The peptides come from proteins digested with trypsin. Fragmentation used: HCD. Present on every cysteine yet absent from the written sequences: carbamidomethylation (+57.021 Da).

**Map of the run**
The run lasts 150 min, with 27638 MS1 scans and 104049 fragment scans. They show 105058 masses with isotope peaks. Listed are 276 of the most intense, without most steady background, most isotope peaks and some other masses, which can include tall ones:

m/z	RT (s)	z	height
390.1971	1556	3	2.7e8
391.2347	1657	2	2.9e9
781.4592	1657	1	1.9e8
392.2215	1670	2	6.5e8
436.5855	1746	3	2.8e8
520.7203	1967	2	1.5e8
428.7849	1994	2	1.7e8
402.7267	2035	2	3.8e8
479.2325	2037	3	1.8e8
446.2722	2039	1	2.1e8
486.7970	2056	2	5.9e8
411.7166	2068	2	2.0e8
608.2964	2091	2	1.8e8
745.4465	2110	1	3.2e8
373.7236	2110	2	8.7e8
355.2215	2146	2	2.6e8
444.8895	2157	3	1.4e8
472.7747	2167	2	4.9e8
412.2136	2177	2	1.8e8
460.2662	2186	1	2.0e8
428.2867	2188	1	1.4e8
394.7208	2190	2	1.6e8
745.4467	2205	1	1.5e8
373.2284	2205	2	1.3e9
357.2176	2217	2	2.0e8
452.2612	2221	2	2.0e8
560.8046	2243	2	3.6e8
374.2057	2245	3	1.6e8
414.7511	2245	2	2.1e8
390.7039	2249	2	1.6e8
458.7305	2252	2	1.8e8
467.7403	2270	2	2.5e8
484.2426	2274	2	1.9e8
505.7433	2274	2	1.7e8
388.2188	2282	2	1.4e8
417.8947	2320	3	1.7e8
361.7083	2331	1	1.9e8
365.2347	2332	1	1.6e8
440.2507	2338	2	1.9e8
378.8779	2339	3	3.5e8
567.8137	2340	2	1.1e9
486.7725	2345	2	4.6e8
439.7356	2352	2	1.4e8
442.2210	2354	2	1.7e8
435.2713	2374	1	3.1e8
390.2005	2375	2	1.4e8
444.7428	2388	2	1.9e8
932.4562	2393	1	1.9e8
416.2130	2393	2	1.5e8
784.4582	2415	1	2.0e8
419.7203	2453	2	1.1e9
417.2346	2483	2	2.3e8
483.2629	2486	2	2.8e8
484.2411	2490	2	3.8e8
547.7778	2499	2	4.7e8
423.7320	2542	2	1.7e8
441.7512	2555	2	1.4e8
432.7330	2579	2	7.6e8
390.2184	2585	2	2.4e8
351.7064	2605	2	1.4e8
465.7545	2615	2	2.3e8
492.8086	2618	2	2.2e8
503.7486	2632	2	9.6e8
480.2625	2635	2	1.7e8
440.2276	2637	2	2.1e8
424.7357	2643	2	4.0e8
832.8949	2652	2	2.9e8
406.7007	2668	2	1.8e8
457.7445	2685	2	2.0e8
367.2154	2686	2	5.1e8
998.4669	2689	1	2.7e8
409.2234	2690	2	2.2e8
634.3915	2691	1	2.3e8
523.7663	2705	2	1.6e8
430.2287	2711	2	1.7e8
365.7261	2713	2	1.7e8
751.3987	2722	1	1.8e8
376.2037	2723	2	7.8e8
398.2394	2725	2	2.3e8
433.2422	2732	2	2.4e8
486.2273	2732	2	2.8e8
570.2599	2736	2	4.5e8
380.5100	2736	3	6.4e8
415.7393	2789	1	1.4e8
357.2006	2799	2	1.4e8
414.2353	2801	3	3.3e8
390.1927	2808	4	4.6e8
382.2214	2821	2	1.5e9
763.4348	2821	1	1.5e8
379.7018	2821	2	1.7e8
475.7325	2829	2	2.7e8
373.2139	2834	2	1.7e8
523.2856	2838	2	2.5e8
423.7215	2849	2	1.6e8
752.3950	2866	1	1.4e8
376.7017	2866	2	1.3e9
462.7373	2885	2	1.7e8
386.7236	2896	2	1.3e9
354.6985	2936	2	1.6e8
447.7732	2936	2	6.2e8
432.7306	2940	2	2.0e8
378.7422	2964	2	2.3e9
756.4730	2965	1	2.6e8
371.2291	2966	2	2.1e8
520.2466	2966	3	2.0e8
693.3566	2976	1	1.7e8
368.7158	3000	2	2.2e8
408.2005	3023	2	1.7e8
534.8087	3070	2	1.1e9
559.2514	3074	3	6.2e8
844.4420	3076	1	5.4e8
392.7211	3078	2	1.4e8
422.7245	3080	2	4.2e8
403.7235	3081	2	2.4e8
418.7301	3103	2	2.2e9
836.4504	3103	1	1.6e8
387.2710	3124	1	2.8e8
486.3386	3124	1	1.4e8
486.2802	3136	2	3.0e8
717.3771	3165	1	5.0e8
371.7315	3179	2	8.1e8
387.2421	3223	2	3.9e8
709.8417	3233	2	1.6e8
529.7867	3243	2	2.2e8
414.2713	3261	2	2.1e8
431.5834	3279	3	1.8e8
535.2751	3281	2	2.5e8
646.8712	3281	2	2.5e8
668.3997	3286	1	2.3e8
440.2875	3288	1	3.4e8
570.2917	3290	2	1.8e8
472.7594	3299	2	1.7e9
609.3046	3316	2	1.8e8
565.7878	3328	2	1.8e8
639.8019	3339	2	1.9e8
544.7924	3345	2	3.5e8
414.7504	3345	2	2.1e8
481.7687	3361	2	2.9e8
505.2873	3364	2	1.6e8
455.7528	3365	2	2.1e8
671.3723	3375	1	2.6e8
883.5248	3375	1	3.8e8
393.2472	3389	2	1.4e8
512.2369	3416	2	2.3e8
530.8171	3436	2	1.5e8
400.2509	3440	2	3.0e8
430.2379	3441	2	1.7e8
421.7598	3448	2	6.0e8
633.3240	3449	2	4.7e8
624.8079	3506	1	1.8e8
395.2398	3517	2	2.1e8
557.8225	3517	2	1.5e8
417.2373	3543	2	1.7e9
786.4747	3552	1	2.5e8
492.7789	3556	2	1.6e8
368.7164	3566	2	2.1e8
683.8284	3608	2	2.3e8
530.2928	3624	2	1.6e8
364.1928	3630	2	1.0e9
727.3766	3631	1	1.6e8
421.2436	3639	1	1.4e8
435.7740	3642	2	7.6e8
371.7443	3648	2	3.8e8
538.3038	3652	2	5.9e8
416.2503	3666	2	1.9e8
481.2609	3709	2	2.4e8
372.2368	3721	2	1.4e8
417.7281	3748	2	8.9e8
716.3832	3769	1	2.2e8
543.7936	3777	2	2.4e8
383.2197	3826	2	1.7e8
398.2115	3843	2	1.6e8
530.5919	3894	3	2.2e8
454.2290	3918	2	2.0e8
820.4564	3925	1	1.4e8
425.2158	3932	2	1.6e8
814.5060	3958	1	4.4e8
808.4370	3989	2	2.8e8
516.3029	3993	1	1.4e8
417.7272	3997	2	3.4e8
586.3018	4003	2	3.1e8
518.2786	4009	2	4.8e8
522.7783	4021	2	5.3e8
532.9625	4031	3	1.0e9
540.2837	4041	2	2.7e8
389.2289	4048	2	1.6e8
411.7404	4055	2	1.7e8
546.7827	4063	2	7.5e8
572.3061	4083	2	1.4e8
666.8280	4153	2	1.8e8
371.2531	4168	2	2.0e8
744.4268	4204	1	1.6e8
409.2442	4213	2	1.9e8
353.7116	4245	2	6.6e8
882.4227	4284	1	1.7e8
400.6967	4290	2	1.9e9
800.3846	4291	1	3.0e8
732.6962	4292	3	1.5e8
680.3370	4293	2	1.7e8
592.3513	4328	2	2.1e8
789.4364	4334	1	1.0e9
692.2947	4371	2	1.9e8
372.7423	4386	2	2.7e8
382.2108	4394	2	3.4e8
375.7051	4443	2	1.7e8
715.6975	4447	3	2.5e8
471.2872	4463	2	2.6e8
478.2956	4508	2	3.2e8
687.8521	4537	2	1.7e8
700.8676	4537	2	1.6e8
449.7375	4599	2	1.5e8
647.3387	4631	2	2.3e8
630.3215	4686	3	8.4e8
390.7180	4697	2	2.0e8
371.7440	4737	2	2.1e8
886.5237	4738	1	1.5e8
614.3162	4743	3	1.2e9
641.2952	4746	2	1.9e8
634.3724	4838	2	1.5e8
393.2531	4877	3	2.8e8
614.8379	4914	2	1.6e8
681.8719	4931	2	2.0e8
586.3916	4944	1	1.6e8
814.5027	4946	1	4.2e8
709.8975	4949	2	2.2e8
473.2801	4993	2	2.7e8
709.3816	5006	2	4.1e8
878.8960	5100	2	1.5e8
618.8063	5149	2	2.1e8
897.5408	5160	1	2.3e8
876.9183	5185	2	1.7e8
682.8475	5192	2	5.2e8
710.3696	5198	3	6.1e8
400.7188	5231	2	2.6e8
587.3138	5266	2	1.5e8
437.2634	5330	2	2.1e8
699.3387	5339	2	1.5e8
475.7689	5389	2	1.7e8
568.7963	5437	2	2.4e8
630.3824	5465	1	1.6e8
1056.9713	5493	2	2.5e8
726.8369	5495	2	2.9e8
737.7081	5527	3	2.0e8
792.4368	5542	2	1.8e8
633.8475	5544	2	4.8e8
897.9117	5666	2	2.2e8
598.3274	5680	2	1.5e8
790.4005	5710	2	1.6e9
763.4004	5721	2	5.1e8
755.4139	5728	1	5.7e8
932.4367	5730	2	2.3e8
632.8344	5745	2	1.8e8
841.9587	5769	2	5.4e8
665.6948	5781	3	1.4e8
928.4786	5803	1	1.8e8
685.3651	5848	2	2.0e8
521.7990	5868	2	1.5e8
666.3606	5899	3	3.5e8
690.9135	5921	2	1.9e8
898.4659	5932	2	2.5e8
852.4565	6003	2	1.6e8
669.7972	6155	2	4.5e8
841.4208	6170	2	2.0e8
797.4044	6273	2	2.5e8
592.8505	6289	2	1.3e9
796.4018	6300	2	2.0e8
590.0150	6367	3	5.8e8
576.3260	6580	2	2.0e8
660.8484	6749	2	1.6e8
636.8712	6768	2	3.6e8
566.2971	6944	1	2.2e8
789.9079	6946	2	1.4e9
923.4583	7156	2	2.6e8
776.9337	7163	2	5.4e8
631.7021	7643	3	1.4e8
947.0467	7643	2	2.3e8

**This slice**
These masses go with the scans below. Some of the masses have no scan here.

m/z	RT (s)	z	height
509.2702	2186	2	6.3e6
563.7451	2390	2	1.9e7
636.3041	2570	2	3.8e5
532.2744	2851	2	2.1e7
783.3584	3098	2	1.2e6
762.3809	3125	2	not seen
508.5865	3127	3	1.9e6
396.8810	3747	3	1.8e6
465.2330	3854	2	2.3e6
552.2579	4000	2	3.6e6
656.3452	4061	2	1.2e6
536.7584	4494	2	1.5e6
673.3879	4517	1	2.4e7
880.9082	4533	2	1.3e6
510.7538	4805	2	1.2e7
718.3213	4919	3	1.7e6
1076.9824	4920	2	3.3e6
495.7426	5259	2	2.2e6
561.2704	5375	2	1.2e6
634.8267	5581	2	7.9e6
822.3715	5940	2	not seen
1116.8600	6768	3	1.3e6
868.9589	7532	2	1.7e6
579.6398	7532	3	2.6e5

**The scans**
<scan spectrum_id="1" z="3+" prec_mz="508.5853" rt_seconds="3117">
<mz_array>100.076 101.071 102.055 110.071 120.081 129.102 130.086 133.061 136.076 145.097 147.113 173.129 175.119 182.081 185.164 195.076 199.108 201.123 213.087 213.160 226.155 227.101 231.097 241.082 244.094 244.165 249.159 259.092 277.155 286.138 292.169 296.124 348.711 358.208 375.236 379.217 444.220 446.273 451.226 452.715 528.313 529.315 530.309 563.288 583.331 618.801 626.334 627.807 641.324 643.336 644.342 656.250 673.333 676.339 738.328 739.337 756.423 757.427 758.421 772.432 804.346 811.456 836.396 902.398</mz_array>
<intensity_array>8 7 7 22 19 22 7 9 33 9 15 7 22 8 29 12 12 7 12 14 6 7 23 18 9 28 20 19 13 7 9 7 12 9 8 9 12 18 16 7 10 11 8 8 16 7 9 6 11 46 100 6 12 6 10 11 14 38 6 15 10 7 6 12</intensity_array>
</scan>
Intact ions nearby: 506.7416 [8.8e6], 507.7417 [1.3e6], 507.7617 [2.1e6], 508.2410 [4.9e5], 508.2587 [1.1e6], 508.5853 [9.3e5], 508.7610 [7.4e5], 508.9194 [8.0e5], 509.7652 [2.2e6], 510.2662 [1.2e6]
Possible sequences:
1. ATPEDAQDIHASIR, probability 0.99
Identified fragments:
175.119	y1
375.236	y3
446.273	y4
583.331	y5
292.169	y5(2+)
348.711	y6(2+)
563.288	y10(2+)
627.807	y11(2+)
676.339	y12(2+)
451.226	y12(3+)
358.208	y3-NH3
618.801	y11-H2O(2+)
145.097	a2
101.071	immonium Q
102.055	immonium E
110.071	immonium H

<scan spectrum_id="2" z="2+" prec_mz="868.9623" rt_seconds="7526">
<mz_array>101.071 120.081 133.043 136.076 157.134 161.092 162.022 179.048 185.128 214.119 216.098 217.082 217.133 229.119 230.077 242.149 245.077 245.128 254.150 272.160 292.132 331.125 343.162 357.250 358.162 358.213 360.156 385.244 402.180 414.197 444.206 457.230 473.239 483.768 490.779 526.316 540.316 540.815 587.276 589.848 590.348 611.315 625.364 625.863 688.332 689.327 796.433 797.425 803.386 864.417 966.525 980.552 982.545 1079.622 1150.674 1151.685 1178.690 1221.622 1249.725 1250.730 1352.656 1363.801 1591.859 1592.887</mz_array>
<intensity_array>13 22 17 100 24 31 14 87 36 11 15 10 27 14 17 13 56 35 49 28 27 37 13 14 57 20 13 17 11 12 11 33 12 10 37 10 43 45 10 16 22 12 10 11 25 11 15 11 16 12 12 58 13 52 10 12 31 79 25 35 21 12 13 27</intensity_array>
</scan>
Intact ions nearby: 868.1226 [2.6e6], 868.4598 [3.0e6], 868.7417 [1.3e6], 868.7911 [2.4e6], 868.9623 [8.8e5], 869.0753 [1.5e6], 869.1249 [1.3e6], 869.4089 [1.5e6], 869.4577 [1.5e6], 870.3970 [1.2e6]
Possible sequences:
1. ASLIMPFLDNQVNFK, probability 0.35
Identified fragments:
864.417	y7
1221.622	y10
611.315	y10(2+)
1352.656	y11
272.160	b3
385.244	b4
254.150	b3-H2O
357.250	a4
101.071	immonium Q
120.081	immonium F

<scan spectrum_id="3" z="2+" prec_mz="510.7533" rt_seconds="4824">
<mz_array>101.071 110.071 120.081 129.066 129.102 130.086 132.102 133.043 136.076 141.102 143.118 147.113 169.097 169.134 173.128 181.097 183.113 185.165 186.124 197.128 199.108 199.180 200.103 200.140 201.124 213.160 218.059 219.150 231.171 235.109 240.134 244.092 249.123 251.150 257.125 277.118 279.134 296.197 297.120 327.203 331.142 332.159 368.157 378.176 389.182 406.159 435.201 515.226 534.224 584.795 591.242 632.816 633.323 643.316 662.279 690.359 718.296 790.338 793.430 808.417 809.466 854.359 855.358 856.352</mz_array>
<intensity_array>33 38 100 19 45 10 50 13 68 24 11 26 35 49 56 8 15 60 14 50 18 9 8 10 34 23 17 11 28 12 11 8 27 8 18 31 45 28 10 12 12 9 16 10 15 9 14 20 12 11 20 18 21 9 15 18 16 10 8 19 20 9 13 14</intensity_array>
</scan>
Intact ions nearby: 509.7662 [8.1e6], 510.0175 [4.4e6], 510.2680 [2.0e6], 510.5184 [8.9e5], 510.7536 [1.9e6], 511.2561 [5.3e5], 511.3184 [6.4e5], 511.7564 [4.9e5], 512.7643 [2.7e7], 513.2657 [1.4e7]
Possible sequences:
1. FEEQGAQVL, probability 0.99
Identified fragments:
132.102	y1
231.171	y2
277.118	b2
406.159	b3
534.224	b4
591.242	b5
662.279	b6
790.338	b7
213.160	y2-H2O
249.123	a2
257.125	internal QGA
101.071	immonium Q
120.081	immonium F

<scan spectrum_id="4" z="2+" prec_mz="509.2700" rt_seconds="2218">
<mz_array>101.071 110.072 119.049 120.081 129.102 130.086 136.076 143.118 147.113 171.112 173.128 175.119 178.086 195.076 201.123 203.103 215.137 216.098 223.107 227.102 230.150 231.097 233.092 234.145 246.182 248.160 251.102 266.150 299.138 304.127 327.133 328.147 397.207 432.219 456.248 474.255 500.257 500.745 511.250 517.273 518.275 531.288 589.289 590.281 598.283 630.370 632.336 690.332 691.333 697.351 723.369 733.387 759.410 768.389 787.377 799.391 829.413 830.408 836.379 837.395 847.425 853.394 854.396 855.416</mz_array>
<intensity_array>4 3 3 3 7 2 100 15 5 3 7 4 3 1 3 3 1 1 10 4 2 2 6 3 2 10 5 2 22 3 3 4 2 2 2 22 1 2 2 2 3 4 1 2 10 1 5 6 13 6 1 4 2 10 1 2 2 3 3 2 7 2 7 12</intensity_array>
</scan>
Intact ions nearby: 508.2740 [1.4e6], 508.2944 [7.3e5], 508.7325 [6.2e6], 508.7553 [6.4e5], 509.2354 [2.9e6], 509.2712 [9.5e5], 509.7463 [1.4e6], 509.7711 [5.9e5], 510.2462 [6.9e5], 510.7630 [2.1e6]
Possible sequences:
1. GINTTVQER, probability 0.90
Identified fragments:
175.119	y1
432.219	y3
531.288	y4
266.150	y4(2+)
632.336	y5
733.387	y6
847.425	y7
171.112	b2
829.413	y7-H2O
697.351	b7-NH3
143.118	a2
101.071	immonium Q

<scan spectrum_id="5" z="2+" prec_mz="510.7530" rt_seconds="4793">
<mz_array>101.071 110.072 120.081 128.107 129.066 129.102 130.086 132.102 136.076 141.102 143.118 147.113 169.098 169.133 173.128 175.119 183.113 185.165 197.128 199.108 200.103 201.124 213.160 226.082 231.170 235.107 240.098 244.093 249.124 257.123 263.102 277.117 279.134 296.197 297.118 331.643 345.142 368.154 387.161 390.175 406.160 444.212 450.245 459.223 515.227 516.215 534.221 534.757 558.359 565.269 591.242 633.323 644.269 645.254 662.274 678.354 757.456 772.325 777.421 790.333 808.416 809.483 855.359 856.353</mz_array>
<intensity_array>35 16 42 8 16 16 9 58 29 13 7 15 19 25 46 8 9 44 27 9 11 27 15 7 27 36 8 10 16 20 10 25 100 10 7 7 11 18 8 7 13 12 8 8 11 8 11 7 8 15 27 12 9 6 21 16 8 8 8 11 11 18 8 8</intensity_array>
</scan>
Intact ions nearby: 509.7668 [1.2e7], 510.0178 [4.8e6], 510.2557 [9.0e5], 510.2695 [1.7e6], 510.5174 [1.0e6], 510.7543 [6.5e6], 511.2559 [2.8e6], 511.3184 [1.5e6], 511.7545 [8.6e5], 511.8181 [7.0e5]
Same precursor as scan 3. The peaks in common include that scan's b2, b3, b4, b5, b6, b7, y1 and y2.
Possible sequences:
1. FEEQGAQVL, probability 0.99
Identified fragments:
132.102	y1
231.170	y2
277.117	b2
406.160	b3
534.221	b4
591.242	b5
662.274	b6
790.333	b7
213.160	y2-H2O
516.215	b4-H2O
644.269	b6-H2O
645.254	b6-NH3
772.325	b7-H2O
249.124	a2
257.123	internal QGA
101.071	immonium Q
120.081	immonium F

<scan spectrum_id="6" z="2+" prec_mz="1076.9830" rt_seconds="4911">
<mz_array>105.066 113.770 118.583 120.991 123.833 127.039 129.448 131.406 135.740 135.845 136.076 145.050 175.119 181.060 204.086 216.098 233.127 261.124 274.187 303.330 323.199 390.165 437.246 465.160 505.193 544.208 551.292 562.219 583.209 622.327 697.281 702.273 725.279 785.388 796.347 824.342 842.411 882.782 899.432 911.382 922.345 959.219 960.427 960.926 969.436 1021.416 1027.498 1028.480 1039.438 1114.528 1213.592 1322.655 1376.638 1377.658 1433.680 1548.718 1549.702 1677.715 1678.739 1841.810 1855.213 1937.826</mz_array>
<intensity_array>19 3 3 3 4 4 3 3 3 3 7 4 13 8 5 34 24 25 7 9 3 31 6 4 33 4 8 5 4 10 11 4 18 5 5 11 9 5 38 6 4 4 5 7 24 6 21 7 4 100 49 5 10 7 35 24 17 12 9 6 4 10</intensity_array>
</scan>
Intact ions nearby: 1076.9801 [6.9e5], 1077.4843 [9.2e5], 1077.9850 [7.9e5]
Possible sequences:
1. SQPYEDGYVSQGGYANYVR, probability 0.99
Identified fragments:
175.119	y1
274.187	y2
437.246	y3
551.292	y4
622.327	y5
785.388	y6
842.411	y7
899.432	y8
1027.498	y9
1114.528	y10
1213.592	y11
1376.638	y12
1433.680	y13
1548.718	y14
969.436	y17(2+)
216.098	b2
1039.438	b9
960.427	y17-H2O(2+)
960.926	y17-NH3(2+)
702.273	b6-H2O
922.345	b8-H2O
1021.416	b9-H2O
233.127	internal PY-CO
261.124	internal PY
390.165	internal PYE
465.160	internal YEDG
505.193	internal PYED
725.279	internal PYEDGY
136.076	immonium Y

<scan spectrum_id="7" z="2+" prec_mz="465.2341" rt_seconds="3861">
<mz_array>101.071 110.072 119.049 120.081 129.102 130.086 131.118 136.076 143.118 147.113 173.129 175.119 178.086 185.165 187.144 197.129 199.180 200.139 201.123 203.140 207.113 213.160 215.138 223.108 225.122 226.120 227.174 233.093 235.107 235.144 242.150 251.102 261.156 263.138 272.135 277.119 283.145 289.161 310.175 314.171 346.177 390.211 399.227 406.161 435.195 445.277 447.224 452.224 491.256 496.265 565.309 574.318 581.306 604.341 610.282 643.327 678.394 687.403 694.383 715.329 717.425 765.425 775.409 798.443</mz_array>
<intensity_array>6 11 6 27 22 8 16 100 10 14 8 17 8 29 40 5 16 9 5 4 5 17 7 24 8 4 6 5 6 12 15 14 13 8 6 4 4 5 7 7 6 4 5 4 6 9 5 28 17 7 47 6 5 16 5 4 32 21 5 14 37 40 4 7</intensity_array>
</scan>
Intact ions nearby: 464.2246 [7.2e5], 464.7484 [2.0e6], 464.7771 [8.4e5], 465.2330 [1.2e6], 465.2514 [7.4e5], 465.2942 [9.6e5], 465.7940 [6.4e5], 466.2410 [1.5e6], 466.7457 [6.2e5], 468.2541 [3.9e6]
Possible sequences:
1. TIFEEYK, probability 0.90
Identified fragments:
147.113	y1
310.175	y2
715.329	y5
215.138	b2
491.256	b4
129.102	y1-H2O
130.086	y1-NH3
197.129	b2-H2O
187.144	a2
406.161	internal FEE
120.081	immonium F
136.076	immonium Y

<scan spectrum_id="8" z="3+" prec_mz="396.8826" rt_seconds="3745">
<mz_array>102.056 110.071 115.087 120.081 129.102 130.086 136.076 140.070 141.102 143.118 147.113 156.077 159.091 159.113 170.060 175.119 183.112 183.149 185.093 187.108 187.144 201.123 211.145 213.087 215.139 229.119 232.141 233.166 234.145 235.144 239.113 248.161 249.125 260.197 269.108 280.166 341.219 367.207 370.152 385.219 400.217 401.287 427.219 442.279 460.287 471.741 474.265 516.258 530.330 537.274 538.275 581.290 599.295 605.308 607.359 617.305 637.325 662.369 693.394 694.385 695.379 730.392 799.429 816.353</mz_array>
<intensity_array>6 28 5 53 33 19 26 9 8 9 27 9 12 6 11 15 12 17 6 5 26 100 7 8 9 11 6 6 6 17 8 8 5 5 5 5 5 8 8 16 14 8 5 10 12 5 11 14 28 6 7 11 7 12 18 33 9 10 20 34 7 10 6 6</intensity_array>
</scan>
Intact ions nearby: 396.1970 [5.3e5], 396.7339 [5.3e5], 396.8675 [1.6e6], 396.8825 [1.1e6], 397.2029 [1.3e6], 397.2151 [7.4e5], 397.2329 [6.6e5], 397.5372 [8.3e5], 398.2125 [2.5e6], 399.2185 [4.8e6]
Possible sequences:
1. LFEHSSDIIK, probability 0.99
Identified fragments:
147.113	y1
260.197	y2
187.144	y3(2+)
662.369	y6
799.429	y7
400.217	y7(2+)
538.275	y9(2+)
816.353	b7
129.102	y1-H2O
130.086	y1-NH3
233.166	a2
102.056	immonium E
110.071	immonium H
120.081	immonium F

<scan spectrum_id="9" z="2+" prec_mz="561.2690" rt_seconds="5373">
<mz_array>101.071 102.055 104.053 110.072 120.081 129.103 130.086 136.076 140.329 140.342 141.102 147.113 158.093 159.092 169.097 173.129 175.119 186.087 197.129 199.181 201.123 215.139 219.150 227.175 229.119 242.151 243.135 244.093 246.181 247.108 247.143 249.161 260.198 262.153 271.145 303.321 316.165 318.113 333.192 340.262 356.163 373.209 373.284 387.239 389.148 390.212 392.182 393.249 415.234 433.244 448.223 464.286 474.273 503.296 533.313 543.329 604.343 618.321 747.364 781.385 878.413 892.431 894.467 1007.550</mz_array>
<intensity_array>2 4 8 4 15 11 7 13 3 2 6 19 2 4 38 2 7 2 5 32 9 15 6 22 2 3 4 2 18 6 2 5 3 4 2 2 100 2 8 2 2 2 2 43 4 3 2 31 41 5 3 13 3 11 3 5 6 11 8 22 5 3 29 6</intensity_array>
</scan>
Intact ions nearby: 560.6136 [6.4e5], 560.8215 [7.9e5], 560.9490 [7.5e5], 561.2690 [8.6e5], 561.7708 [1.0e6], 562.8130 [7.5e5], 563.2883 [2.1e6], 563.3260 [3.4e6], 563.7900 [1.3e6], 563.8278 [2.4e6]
Possible sequences:
1. [Gln->pyro-Glu]-QYNEACLLK, probability 0.90
Identified fragments:
147.113	y1
260.198	y2
373.284	y3
533.313	y4
604.343	y5
389.148	b3
129.103	y1-H2O
130.086	y1-NH3
247.108	a2
101.071	immonium Q
102.055	immonium E
136.076	immonium Y

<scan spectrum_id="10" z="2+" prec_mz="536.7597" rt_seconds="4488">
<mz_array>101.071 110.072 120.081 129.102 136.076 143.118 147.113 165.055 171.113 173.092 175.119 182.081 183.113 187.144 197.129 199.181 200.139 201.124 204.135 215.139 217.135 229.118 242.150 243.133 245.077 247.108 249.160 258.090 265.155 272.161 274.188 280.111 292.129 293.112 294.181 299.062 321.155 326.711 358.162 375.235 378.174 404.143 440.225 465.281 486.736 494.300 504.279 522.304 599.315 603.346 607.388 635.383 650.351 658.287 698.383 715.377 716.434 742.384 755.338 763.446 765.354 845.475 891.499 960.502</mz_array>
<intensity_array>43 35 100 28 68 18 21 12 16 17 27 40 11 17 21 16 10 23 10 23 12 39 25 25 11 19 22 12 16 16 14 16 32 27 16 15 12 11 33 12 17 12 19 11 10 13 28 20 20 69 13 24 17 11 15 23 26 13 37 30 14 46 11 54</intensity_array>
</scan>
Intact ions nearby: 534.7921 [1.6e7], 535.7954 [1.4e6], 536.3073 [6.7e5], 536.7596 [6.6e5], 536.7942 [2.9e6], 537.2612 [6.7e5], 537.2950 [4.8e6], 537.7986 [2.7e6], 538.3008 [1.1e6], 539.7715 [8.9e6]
Possible sequences:
1. GLFPTSYCK, probability 0.65
Identified fragments:
147.113	y1
658.287	y5
755.338	y6
378.174	y6(2+)
171.113	b2
129.102	y1-H2O
143.118	a2
120.081	immonium F
136.076	immonium Y
Apparently also in the isolation window: IDEIVEISR (2+), giving y1 175.119, b2 229.118, b3 358.162, y3 375.235, y4 504.279, y5 603.346, y6 716.434, y7 845.475, y8 960.502

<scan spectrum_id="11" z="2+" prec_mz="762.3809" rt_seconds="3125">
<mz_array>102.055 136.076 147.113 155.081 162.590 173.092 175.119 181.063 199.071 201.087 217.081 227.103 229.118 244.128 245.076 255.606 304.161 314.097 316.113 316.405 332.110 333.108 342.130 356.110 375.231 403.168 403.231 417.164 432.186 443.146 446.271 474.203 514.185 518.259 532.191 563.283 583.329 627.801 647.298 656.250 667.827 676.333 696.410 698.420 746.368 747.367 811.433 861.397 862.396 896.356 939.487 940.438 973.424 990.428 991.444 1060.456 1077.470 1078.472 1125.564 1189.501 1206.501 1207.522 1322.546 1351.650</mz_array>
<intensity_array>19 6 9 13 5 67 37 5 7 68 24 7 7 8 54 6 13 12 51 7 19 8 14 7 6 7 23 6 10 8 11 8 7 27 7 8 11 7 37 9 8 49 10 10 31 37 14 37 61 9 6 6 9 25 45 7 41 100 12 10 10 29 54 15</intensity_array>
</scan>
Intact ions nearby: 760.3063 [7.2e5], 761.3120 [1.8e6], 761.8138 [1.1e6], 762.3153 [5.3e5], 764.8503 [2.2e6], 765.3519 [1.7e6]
Same neutral mass as scan 1, in a different charge state and at about the same time. Shared peaks include scan 1's y1, y3, y4, y5, y10(2+), y11(2+) and y12(2+).
Possible sequences:
1. ATPEDAQDIHASIR, probability 0.99
Identified fragments:
175.119	y1
375.231	y3
446.271	y4
583.329	y5
696.410	y6
811.433	y7
939.487	y8
1125.564	y10
563.283	y10(2+)
627.801	y11(2+)
1351.650	y12
676.333	y12(2+)
173.092	b2
1078.472	b10
667.827	y12-NH3(2+)
155.081	b2-H2O
1060.456	b10-H2O
316.113	internal EDA
342.130	internal PED
656.250	internal PEDAQD
102.055	immonium E

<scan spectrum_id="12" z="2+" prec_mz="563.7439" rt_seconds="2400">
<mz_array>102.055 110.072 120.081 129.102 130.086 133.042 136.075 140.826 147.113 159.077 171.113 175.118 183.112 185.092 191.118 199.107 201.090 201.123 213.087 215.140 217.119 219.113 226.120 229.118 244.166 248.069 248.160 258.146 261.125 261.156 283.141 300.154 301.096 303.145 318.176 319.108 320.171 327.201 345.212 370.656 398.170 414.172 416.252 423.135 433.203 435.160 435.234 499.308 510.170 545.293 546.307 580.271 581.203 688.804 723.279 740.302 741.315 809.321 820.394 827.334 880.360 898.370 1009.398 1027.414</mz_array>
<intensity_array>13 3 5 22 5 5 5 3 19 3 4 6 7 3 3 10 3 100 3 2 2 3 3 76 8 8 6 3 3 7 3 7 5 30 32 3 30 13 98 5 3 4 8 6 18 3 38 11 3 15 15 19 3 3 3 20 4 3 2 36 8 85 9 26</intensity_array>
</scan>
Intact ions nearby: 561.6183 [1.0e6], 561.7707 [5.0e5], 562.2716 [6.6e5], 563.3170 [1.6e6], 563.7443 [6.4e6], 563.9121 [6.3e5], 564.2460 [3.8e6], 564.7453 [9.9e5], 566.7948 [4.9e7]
Possible sequences:
1. VEASCFDGNK, probability 0.99
Identified fragments:
147.113	y1
261.156	y2
318.176	y3
433.203	y4
580.271	y5
740.302	y6
370.656	y6(2+)
827.334	y7
414.172	y7(2+)
898.370	y8
1027.414	y9
229.118	b2
300.154	b3
129.102	y1-H2O
130.086	y1-NH3
723.279	y6-NH3
880.360	y8-H2O
1009.398	y9-H2O
201.123	a2
159.077	internal AS
248.069	internal SC
301.096	internal ASC-H2O
319.108	internal ASC
423.135	internal CFD
102.055	immonium E
120.081	immonium F
133.042	immonium C(cam)

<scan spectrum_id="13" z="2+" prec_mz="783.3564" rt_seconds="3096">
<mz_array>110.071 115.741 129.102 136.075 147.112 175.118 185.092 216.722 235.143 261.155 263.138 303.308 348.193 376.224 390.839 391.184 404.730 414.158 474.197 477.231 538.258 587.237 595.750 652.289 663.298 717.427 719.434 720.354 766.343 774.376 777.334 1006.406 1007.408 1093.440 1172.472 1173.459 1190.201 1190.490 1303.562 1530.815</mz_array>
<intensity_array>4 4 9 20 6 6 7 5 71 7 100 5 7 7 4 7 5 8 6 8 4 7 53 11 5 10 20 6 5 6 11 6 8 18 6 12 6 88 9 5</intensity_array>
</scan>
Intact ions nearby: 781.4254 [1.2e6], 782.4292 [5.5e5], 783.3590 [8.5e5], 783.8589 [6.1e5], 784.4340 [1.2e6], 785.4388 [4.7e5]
Possible sequences:
1. YVIPSNDNGESENK, probability 0.99
Identified fragments:
147.112	y1
261.155	y2
477.231	y4
663.298	y6
777.334	y7
1006.406	y9
1093.440	y10
1190.490	y11
595.750	y11(2+)
1303.562	y12
652.289	y12(2+)
263.138	b2
376.224	b3
129.102	y1-H2O
1172.472	y11-H2O
1173.459	y11-NH3
587.237	y11-NH3(2+)
235.143	a2
185.092	internal PS
414.158	internal PSND
136.075	immonium Y
1007.408	y9 iso1

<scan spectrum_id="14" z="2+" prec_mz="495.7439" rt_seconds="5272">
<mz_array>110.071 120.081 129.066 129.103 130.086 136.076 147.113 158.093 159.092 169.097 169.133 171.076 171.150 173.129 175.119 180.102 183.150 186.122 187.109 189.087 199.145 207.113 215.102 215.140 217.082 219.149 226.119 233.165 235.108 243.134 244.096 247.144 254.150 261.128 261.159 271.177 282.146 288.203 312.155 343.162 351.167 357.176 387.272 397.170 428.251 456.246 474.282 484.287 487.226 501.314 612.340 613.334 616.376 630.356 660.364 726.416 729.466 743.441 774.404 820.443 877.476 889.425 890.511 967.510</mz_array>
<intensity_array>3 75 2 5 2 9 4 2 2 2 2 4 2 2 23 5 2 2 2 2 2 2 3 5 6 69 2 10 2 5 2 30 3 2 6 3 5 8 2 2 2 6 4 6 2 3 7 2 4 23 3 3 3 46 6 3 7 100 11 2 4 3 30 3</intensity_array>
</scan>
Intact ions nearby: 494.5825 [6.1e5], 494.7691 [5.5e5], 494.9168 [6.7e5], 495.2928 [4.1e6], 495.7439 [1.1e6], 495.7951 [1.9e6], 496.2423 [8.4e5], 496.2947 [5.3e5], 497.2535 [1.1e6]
Possible sequences:
1. TDNWWLR, probability 0.90
Identified fragments:
175.119	y1
288.203	y2
474.282	y3
660.364	y4
774.404	y5
889.425	y6
217.082	b2
158.093	y1-NH3
271.177	y2-NH3
189.087	a2
487.226	p-NH3(2+)
159.092	immonium W
Apparently also in the isolation window: VFLENVIR (2+), giving b2 247.144, y3 387.272, y4 501.314, y5 630.356, y6 743.441, y7 890.511

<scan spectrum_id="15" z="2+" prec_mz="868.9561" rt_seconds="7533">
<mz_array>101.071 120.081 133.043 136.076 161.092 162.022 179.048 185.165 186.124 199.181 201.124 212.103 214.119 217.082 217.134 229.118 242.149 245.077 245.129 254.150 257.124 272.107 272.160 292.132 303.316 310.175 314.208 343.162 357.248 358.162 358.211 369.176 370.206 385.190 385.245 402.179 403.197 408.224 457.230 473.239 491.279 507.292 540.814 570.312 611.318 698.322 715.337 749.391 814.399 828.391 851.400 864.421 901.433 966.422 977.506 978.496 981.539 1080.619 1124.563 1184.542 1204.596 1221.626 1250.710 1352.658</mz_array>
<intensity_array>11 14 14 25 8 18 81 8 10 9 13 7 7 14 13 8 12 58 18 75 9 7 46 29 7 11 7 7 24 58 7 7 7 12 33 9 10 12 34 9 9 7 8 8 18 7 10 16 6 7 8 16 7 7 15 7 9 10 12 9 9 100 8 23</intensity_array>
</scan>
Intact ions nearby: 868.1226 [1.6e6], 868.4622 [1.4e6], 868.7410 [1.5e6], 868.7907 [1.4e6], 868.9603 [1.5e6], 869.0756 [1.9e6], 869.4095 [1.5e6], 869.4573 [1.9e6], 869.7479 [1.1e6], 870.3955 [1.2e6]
Possible sequences:
1. ASLIMPFLDNQVNFK, probability 0.99
Identified fragments:
408.224	y3
507.292	y4
749.391	y6
864.421	y7
977.506	y8
1124.563	y9
1221.626	y10
611.318	y10(2+)
1352.658	y11
272.160	b3
385.245	b4
1204.596	y10-NH3
254.150	b3-H2O
357.248	a4
314.208	internal SLI
343.162	internal LDN
358.211	internal PFL
473.239	internal PFLD
715.337	internal PFLDNQ
101.071	immonium Q
120.081	immonium F

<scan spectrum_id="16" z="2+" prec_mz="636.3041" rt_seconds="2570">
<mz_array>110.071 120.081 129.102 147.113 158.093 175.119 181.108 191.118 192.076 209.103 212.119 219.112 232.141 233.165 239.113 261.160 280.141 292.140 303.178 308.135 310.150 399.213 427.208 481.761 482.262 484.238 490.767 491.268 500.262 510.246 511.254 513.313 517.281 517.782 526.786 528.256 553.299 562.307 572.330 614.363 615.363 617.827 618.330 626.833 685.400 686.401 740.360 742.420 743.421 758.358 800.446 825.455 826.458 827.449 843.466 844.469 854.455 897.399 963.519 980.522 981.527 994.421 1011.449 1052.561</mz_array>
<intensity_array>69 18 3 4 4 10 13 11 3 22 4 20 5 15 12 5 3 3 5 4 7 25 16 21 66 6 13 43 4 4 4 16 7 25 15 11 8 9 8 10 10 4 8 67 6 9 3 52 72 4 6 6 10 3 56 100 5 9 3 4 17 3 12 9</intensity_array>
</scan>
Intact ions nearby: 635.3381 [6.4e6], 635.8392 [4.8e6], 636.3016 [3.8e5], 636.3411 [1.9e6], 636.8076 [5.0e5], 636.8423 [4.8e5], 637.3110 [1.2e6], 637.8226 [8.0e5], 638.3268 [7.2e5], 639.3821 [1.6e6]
Possible sequences:
1. IFNGGGNQSYSK, probability 0.90
Identified fragments:
147.113	y1
484.238	y4
897.399	y9
1011.449	y10
261.160	b2
129.102	y1-H2O
994.421	y10-NH3
528.256	b6-H2O
233.165	a2
120.081	immonium F

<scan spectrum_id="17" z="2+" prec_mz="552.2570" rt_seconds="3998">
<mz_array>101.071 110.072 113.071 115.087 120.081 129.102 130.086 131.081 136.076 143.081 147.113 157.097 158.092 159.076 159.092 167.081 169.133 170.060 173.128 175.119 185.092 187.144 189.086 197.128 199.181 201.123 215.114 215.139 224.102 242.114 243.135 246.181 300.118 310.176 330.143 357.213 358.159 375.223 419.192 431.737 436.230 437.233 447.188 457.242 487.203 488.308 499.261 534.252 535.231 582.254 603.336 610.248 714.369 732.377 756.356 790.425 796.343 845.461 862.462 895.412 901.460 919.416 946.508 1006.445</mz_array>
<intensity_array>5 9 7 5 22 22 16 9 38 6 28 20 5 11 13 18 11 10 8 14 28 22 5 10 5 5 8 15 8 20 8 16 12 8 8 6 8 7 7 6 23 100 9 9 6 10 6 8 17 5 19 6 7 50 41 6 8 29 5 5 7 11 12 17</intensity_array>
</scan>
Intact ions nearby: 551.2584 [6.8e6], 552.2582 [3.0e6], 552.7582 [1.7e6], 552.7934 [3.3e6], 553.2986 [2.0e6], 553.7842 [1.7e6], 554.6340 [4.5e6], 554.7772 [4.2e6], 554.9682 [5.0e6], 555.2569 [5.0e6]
Possible sequences:
1. PSYPSDFYK, probability 0.99
Identified fragments:
147.113	y1
310.176	y2
457.242	y3
756.356	y6
919.416	y7
1006.445	y8
185.092	b2
129.102	y1-H2O
130.086	y1-NH3
167.081	b2-H2O
330.143	b3-H2O
157.097	a2
300.118	internal PSD
447.188	internal PSDF
610.248	internal PSDFY
120.081	immonium F
136.076	immonium Y

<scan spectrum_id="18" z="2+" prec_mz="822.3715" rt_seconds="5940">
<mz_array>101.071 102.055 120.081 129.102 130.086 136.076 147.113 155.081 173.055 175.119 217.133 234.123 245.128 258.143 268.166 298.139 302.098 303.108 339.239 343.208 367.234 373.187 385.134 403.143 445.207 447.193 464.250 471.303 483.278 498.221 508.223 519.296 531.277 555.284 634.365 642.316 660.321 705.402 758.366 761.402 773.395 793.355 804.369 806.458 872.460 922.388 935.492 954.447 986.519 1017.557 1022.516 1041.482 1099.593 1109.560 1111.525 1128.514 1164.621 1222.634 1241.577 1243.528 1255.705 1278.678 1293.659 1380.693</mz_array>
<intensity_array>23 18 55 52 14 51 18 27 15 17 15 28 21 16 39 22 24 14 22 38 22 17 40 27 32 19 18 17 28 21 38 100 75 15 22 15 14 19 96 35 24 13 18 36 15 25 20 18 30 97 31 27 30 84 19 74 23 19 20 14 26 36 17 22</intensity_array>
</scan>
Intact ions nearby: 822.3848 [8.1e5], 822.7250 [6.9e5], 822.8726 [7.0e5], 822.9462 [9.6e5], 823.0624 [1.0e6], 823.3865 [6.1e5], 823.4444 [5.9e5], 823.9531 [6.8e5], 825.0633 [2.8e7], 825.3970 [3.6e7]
Possible sequences:
1. N[Deamidated]GETISSCFQPFQK, probability 0.98
Identified fragments:
147.113	y1
519.296	y4
954.447	y7
1041.482	y8
1128.514	y9
173.055	b2
302.098	b3
403.143	b4
129.102	y1-H2O
130.086	y1-NH3
258.143	y2-NH3
385.134	b4-H2O
498.221	b5-H2O
373.187	internal FQP
101.071	immonium Q
102.055	immonium E
120.081	immonium F

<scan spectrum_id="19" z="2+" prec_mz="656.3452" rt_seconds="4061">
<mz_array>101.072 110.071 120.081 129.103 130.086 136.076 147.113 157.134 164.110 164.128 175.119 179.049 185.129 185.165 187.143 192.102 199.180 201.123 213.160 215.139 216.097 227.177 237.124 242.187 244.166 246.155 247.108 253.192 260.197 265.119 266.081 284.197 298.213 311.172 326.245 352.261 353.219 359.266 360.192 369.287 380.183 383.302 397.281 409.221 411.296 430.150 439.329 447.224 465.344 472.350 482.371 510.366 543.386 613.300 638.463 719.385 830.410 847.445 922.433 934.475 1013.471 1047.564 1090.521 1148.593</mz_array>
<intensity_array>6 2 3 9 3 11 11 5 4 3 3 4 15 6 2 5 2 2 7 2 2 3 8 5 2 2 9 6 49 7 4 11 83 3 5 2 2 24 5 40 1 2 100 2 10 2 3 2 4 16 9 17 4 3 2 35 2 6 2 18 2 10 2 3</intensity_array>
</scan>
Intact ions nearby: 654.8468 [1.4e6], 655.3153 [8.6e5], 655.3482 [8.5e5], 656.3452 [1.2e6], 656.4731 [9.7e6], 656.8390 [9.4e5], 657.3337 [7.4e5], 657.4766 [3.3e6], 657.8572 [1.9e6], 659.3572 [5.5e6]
Possible sequences:
1. YTLSQPNVYAR, probability 0.90
Identified fragments:
175.119	y1
246.155	y2
409.221	y3
719.385	y6
360.192	y6(2+)
847.445	y7
934.475	y8
1047.564	y9
1148.593	y10
265.119	b2
830.410	y7-NH3
247.108	b2-H2O
447.224	b4-H2O
237.124	a2
101.072	immonium Q
136.076	immonium Y

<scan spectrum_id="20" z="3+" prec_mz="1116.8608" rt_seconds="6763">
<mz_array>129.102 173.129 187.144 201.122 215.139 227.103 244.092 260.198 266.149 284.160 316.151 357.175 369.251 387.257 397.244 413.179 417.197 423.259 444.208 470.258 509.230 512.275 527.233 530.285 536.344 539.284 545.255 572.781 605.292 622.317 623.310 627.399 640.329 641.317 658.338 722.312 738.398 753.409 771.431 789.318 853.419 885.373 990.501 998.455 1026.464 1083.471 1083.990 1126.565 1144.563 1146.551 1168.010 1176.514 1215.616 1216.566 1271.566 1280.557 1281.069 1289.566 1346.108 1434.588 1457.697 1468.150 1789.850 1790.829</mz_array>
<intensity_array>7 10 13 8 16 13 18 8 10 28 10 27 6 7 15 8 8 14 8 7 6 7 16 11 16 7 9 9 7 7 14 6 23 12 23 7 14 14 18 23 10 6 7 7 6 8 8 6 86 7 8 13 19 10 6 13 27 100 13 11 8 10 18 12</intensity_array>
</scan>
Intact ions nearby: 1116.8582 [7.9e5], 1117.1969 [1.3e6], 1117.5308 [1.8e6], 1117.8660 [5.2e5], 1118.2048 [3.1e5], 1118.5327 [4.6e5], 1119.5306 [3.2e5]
Possible sequences:
1. ITSIDQLPEWNFDGSSTNQAPGHDSDIYLK, probability 0.99
Identified fragments:
260.198	y2
423.259	y3
536.344	y4
738.398	y6
853.419	y7
990.501	y8
1144.563	y10
572.781	y10(2+)
1215.616	y11
1457.697	y13
1789.850	y17
1026.464	y19(2+)
1083.471	y20(2+)
1176.514	y21(2+)
1289.566	y23(2+)
1346.108	y24(2+)
215.139	b2
530.285	b5
658.338	b6
771.431	b7
1790.829	b16
129.102	y1-H2O
1126.565	y10-H2O
1168.010	y21-NH3(2+)
1280.557	y23-H2O(2+)
1281.069	y23-NH3(2+)
284.160	b3-H2O
397.244	b4-H2O
512.275	b5-H2O
640.329	b6-H2O
641.317	b6-NH3
753.409	b7-H2O
187.144	a2
173.129	internal SI-CO
201.122	internal SI
227.103	internal PE
244.092	internal DQ
316.151	internal SID
357.175	internal IDQ
413.179	internal PEW
417.197	internal TSID
444.208	internal SIDQ
470.258	internal IDQL
789.318	internal PEWNFD

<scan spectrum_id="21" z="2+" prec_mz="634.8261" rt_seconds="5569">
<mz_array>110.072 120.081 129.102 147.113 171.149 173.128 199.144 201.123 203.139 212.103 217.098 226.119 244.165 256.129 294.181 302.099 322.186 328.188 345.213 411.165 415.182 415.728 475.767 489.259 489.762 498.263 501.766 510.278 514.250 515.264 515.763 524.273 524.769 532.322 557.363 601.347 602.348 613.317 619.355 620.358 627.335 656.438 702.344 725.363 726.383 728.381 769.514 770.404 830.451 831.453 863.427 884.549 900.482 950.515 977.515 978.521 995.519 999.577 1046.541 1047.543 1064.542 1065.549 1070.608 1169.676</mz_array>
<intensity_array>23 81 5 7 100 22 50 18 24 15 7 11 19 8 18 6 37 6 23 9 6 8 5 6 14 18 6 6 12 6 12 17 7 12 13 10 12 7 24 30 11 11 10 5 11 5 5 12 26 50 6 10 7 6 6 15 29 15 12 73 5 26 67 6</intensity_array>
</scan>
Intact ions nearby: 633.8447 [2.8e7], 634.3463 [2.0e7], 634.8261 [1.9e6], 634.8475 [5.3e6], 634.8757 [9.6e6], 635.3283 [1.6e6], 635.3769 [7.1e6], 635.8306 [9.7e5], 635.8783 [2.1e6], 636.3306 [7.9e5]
Possible sequences:
1. SSVPQTFIDFK, probability 0.90
Identified fragments:
147.113	y1
294.181	y2
770.404	y6
995.519	y8
498.263	y8(2+)
129.102	y1-H2O
977.515	y8-H2O
489.259	y8-H2O(2+)
256.129	b3-H2O
120.081	immonium F

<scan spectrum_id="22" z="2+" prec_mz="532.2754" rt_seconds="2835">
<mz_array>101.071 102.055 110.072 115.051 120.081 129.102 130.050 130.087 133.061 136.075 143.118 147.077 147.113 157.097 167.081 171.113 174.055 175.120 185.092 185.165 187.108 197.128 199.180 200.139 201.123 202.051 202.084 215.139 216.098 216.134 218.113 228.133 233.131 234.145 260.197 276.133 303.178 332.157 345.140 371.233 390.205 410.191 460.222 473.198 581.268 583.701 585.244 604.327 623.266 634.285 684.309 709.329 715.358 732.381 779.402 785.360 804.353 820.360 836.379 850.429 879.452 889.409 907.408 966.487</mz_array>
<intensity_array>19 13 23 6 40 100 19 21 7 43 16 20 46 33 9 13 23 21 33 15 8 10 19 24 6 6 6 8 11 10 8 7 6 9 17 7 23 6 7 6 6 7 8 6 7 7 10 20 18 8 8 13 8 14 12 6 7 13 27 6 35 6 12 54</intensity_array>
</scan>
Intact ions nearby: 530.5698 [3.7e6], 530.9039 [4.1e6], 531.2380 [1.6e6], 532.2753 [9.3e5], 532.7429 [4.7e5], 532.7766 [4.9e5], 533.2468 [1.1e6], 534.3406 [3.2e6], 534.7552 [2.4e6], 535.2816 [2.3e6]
Possible sequences:
1. PSFQSQEIK, probability 0.99
Identified fragments:
147.113	y1
260.197	y2
604.327	y5
732.381	y6
879.452	y7
966.487	y8
185.092	b2
332.157	b3
460.222	b4
804.353	b7
129.102	y1-H2O
130.087	y1-NH3
371.233	y3-H2O
715.358	y6-NH3
167.081	b2-H2O
157.097	a2
345.140	internal SQE
473.198	internal QSQE
101.071	immonium Q
102.055	immonium E
120.081	immonium F

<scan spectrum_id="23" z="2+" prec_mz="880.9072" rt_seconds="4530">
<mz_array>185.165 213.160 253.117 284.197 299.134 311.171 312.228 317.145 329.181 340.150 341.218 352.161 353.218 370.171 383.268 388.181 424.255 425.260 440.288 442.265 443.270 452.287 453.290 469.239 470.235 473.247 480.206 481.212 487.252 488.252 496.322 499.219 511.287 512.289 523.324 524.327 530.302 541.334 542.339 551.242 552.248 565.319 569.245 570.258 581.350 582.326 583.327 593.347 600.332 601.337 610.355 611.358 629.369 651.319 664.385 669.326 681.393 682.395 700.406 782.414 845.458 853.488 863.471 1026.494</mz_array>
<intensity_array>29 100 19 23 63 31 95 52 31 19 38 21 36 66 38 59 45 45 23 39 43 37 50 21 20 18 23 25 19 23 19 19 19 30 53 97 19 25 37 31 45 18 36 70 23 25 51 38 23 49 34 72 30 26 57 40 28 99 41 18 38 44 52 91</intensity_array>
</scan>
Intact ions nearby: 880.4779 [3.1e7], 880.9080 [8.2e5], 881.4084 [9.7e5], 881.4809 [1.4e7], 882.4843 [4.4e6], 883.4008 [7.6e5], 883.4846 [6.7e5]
Possible sequences:
1. VEDYDLPQVNDSPNR, probability 0.60
Identified fragments:
473.247	y4
1026.494	y9
570.258	y5-H2O

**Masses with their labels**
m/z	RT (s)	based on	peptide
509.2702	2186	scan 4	GINTTVQER
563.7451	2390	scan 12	VEASCFDGNK
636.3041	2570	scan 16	IFNGGGNQSYSK
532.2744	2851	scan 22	PSFQSQEIK
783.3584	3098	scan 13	YVIPSNDNGESENK
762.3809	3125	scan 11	ATPEDAQDIHASIR
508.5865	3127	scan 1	ATPEDAQDIHASIR
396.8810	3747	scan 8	LFEHSSDIIK
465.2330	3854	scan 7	TIFEEYK
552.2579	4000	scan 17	PSYPSDFYK
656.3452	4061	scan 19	YTLSQPNVYAR
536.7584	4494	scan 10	GLFPTSYCK (uncertain)
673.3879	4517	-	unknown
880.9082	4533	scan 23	VEDYDLPQVNDSPNR (uncertain)
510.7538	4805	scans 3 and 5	FEEQGAQVL
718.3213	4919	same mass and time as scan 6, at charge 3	SQPYEDGYVSQGGYANYVR
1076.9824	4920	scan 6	SQPYEDGYVSQGGYANYVR
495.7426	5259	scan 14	TDNWWLR
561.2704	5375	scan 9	[Gln->pyro-Glu]-QYNEACLLK
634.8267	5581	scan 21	SSVPQTFIDFK
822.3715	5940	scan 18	N[Deamidated]GETISSCFQPFQK
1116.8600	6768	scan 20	ITSIDQLPEWNFDGSSTNQAPGHDSDIYLK
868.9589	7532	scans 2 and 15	ASLIMPFLDNQVNFK
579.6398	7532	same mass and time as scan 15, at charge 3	ASLIMPFLDNQVNFK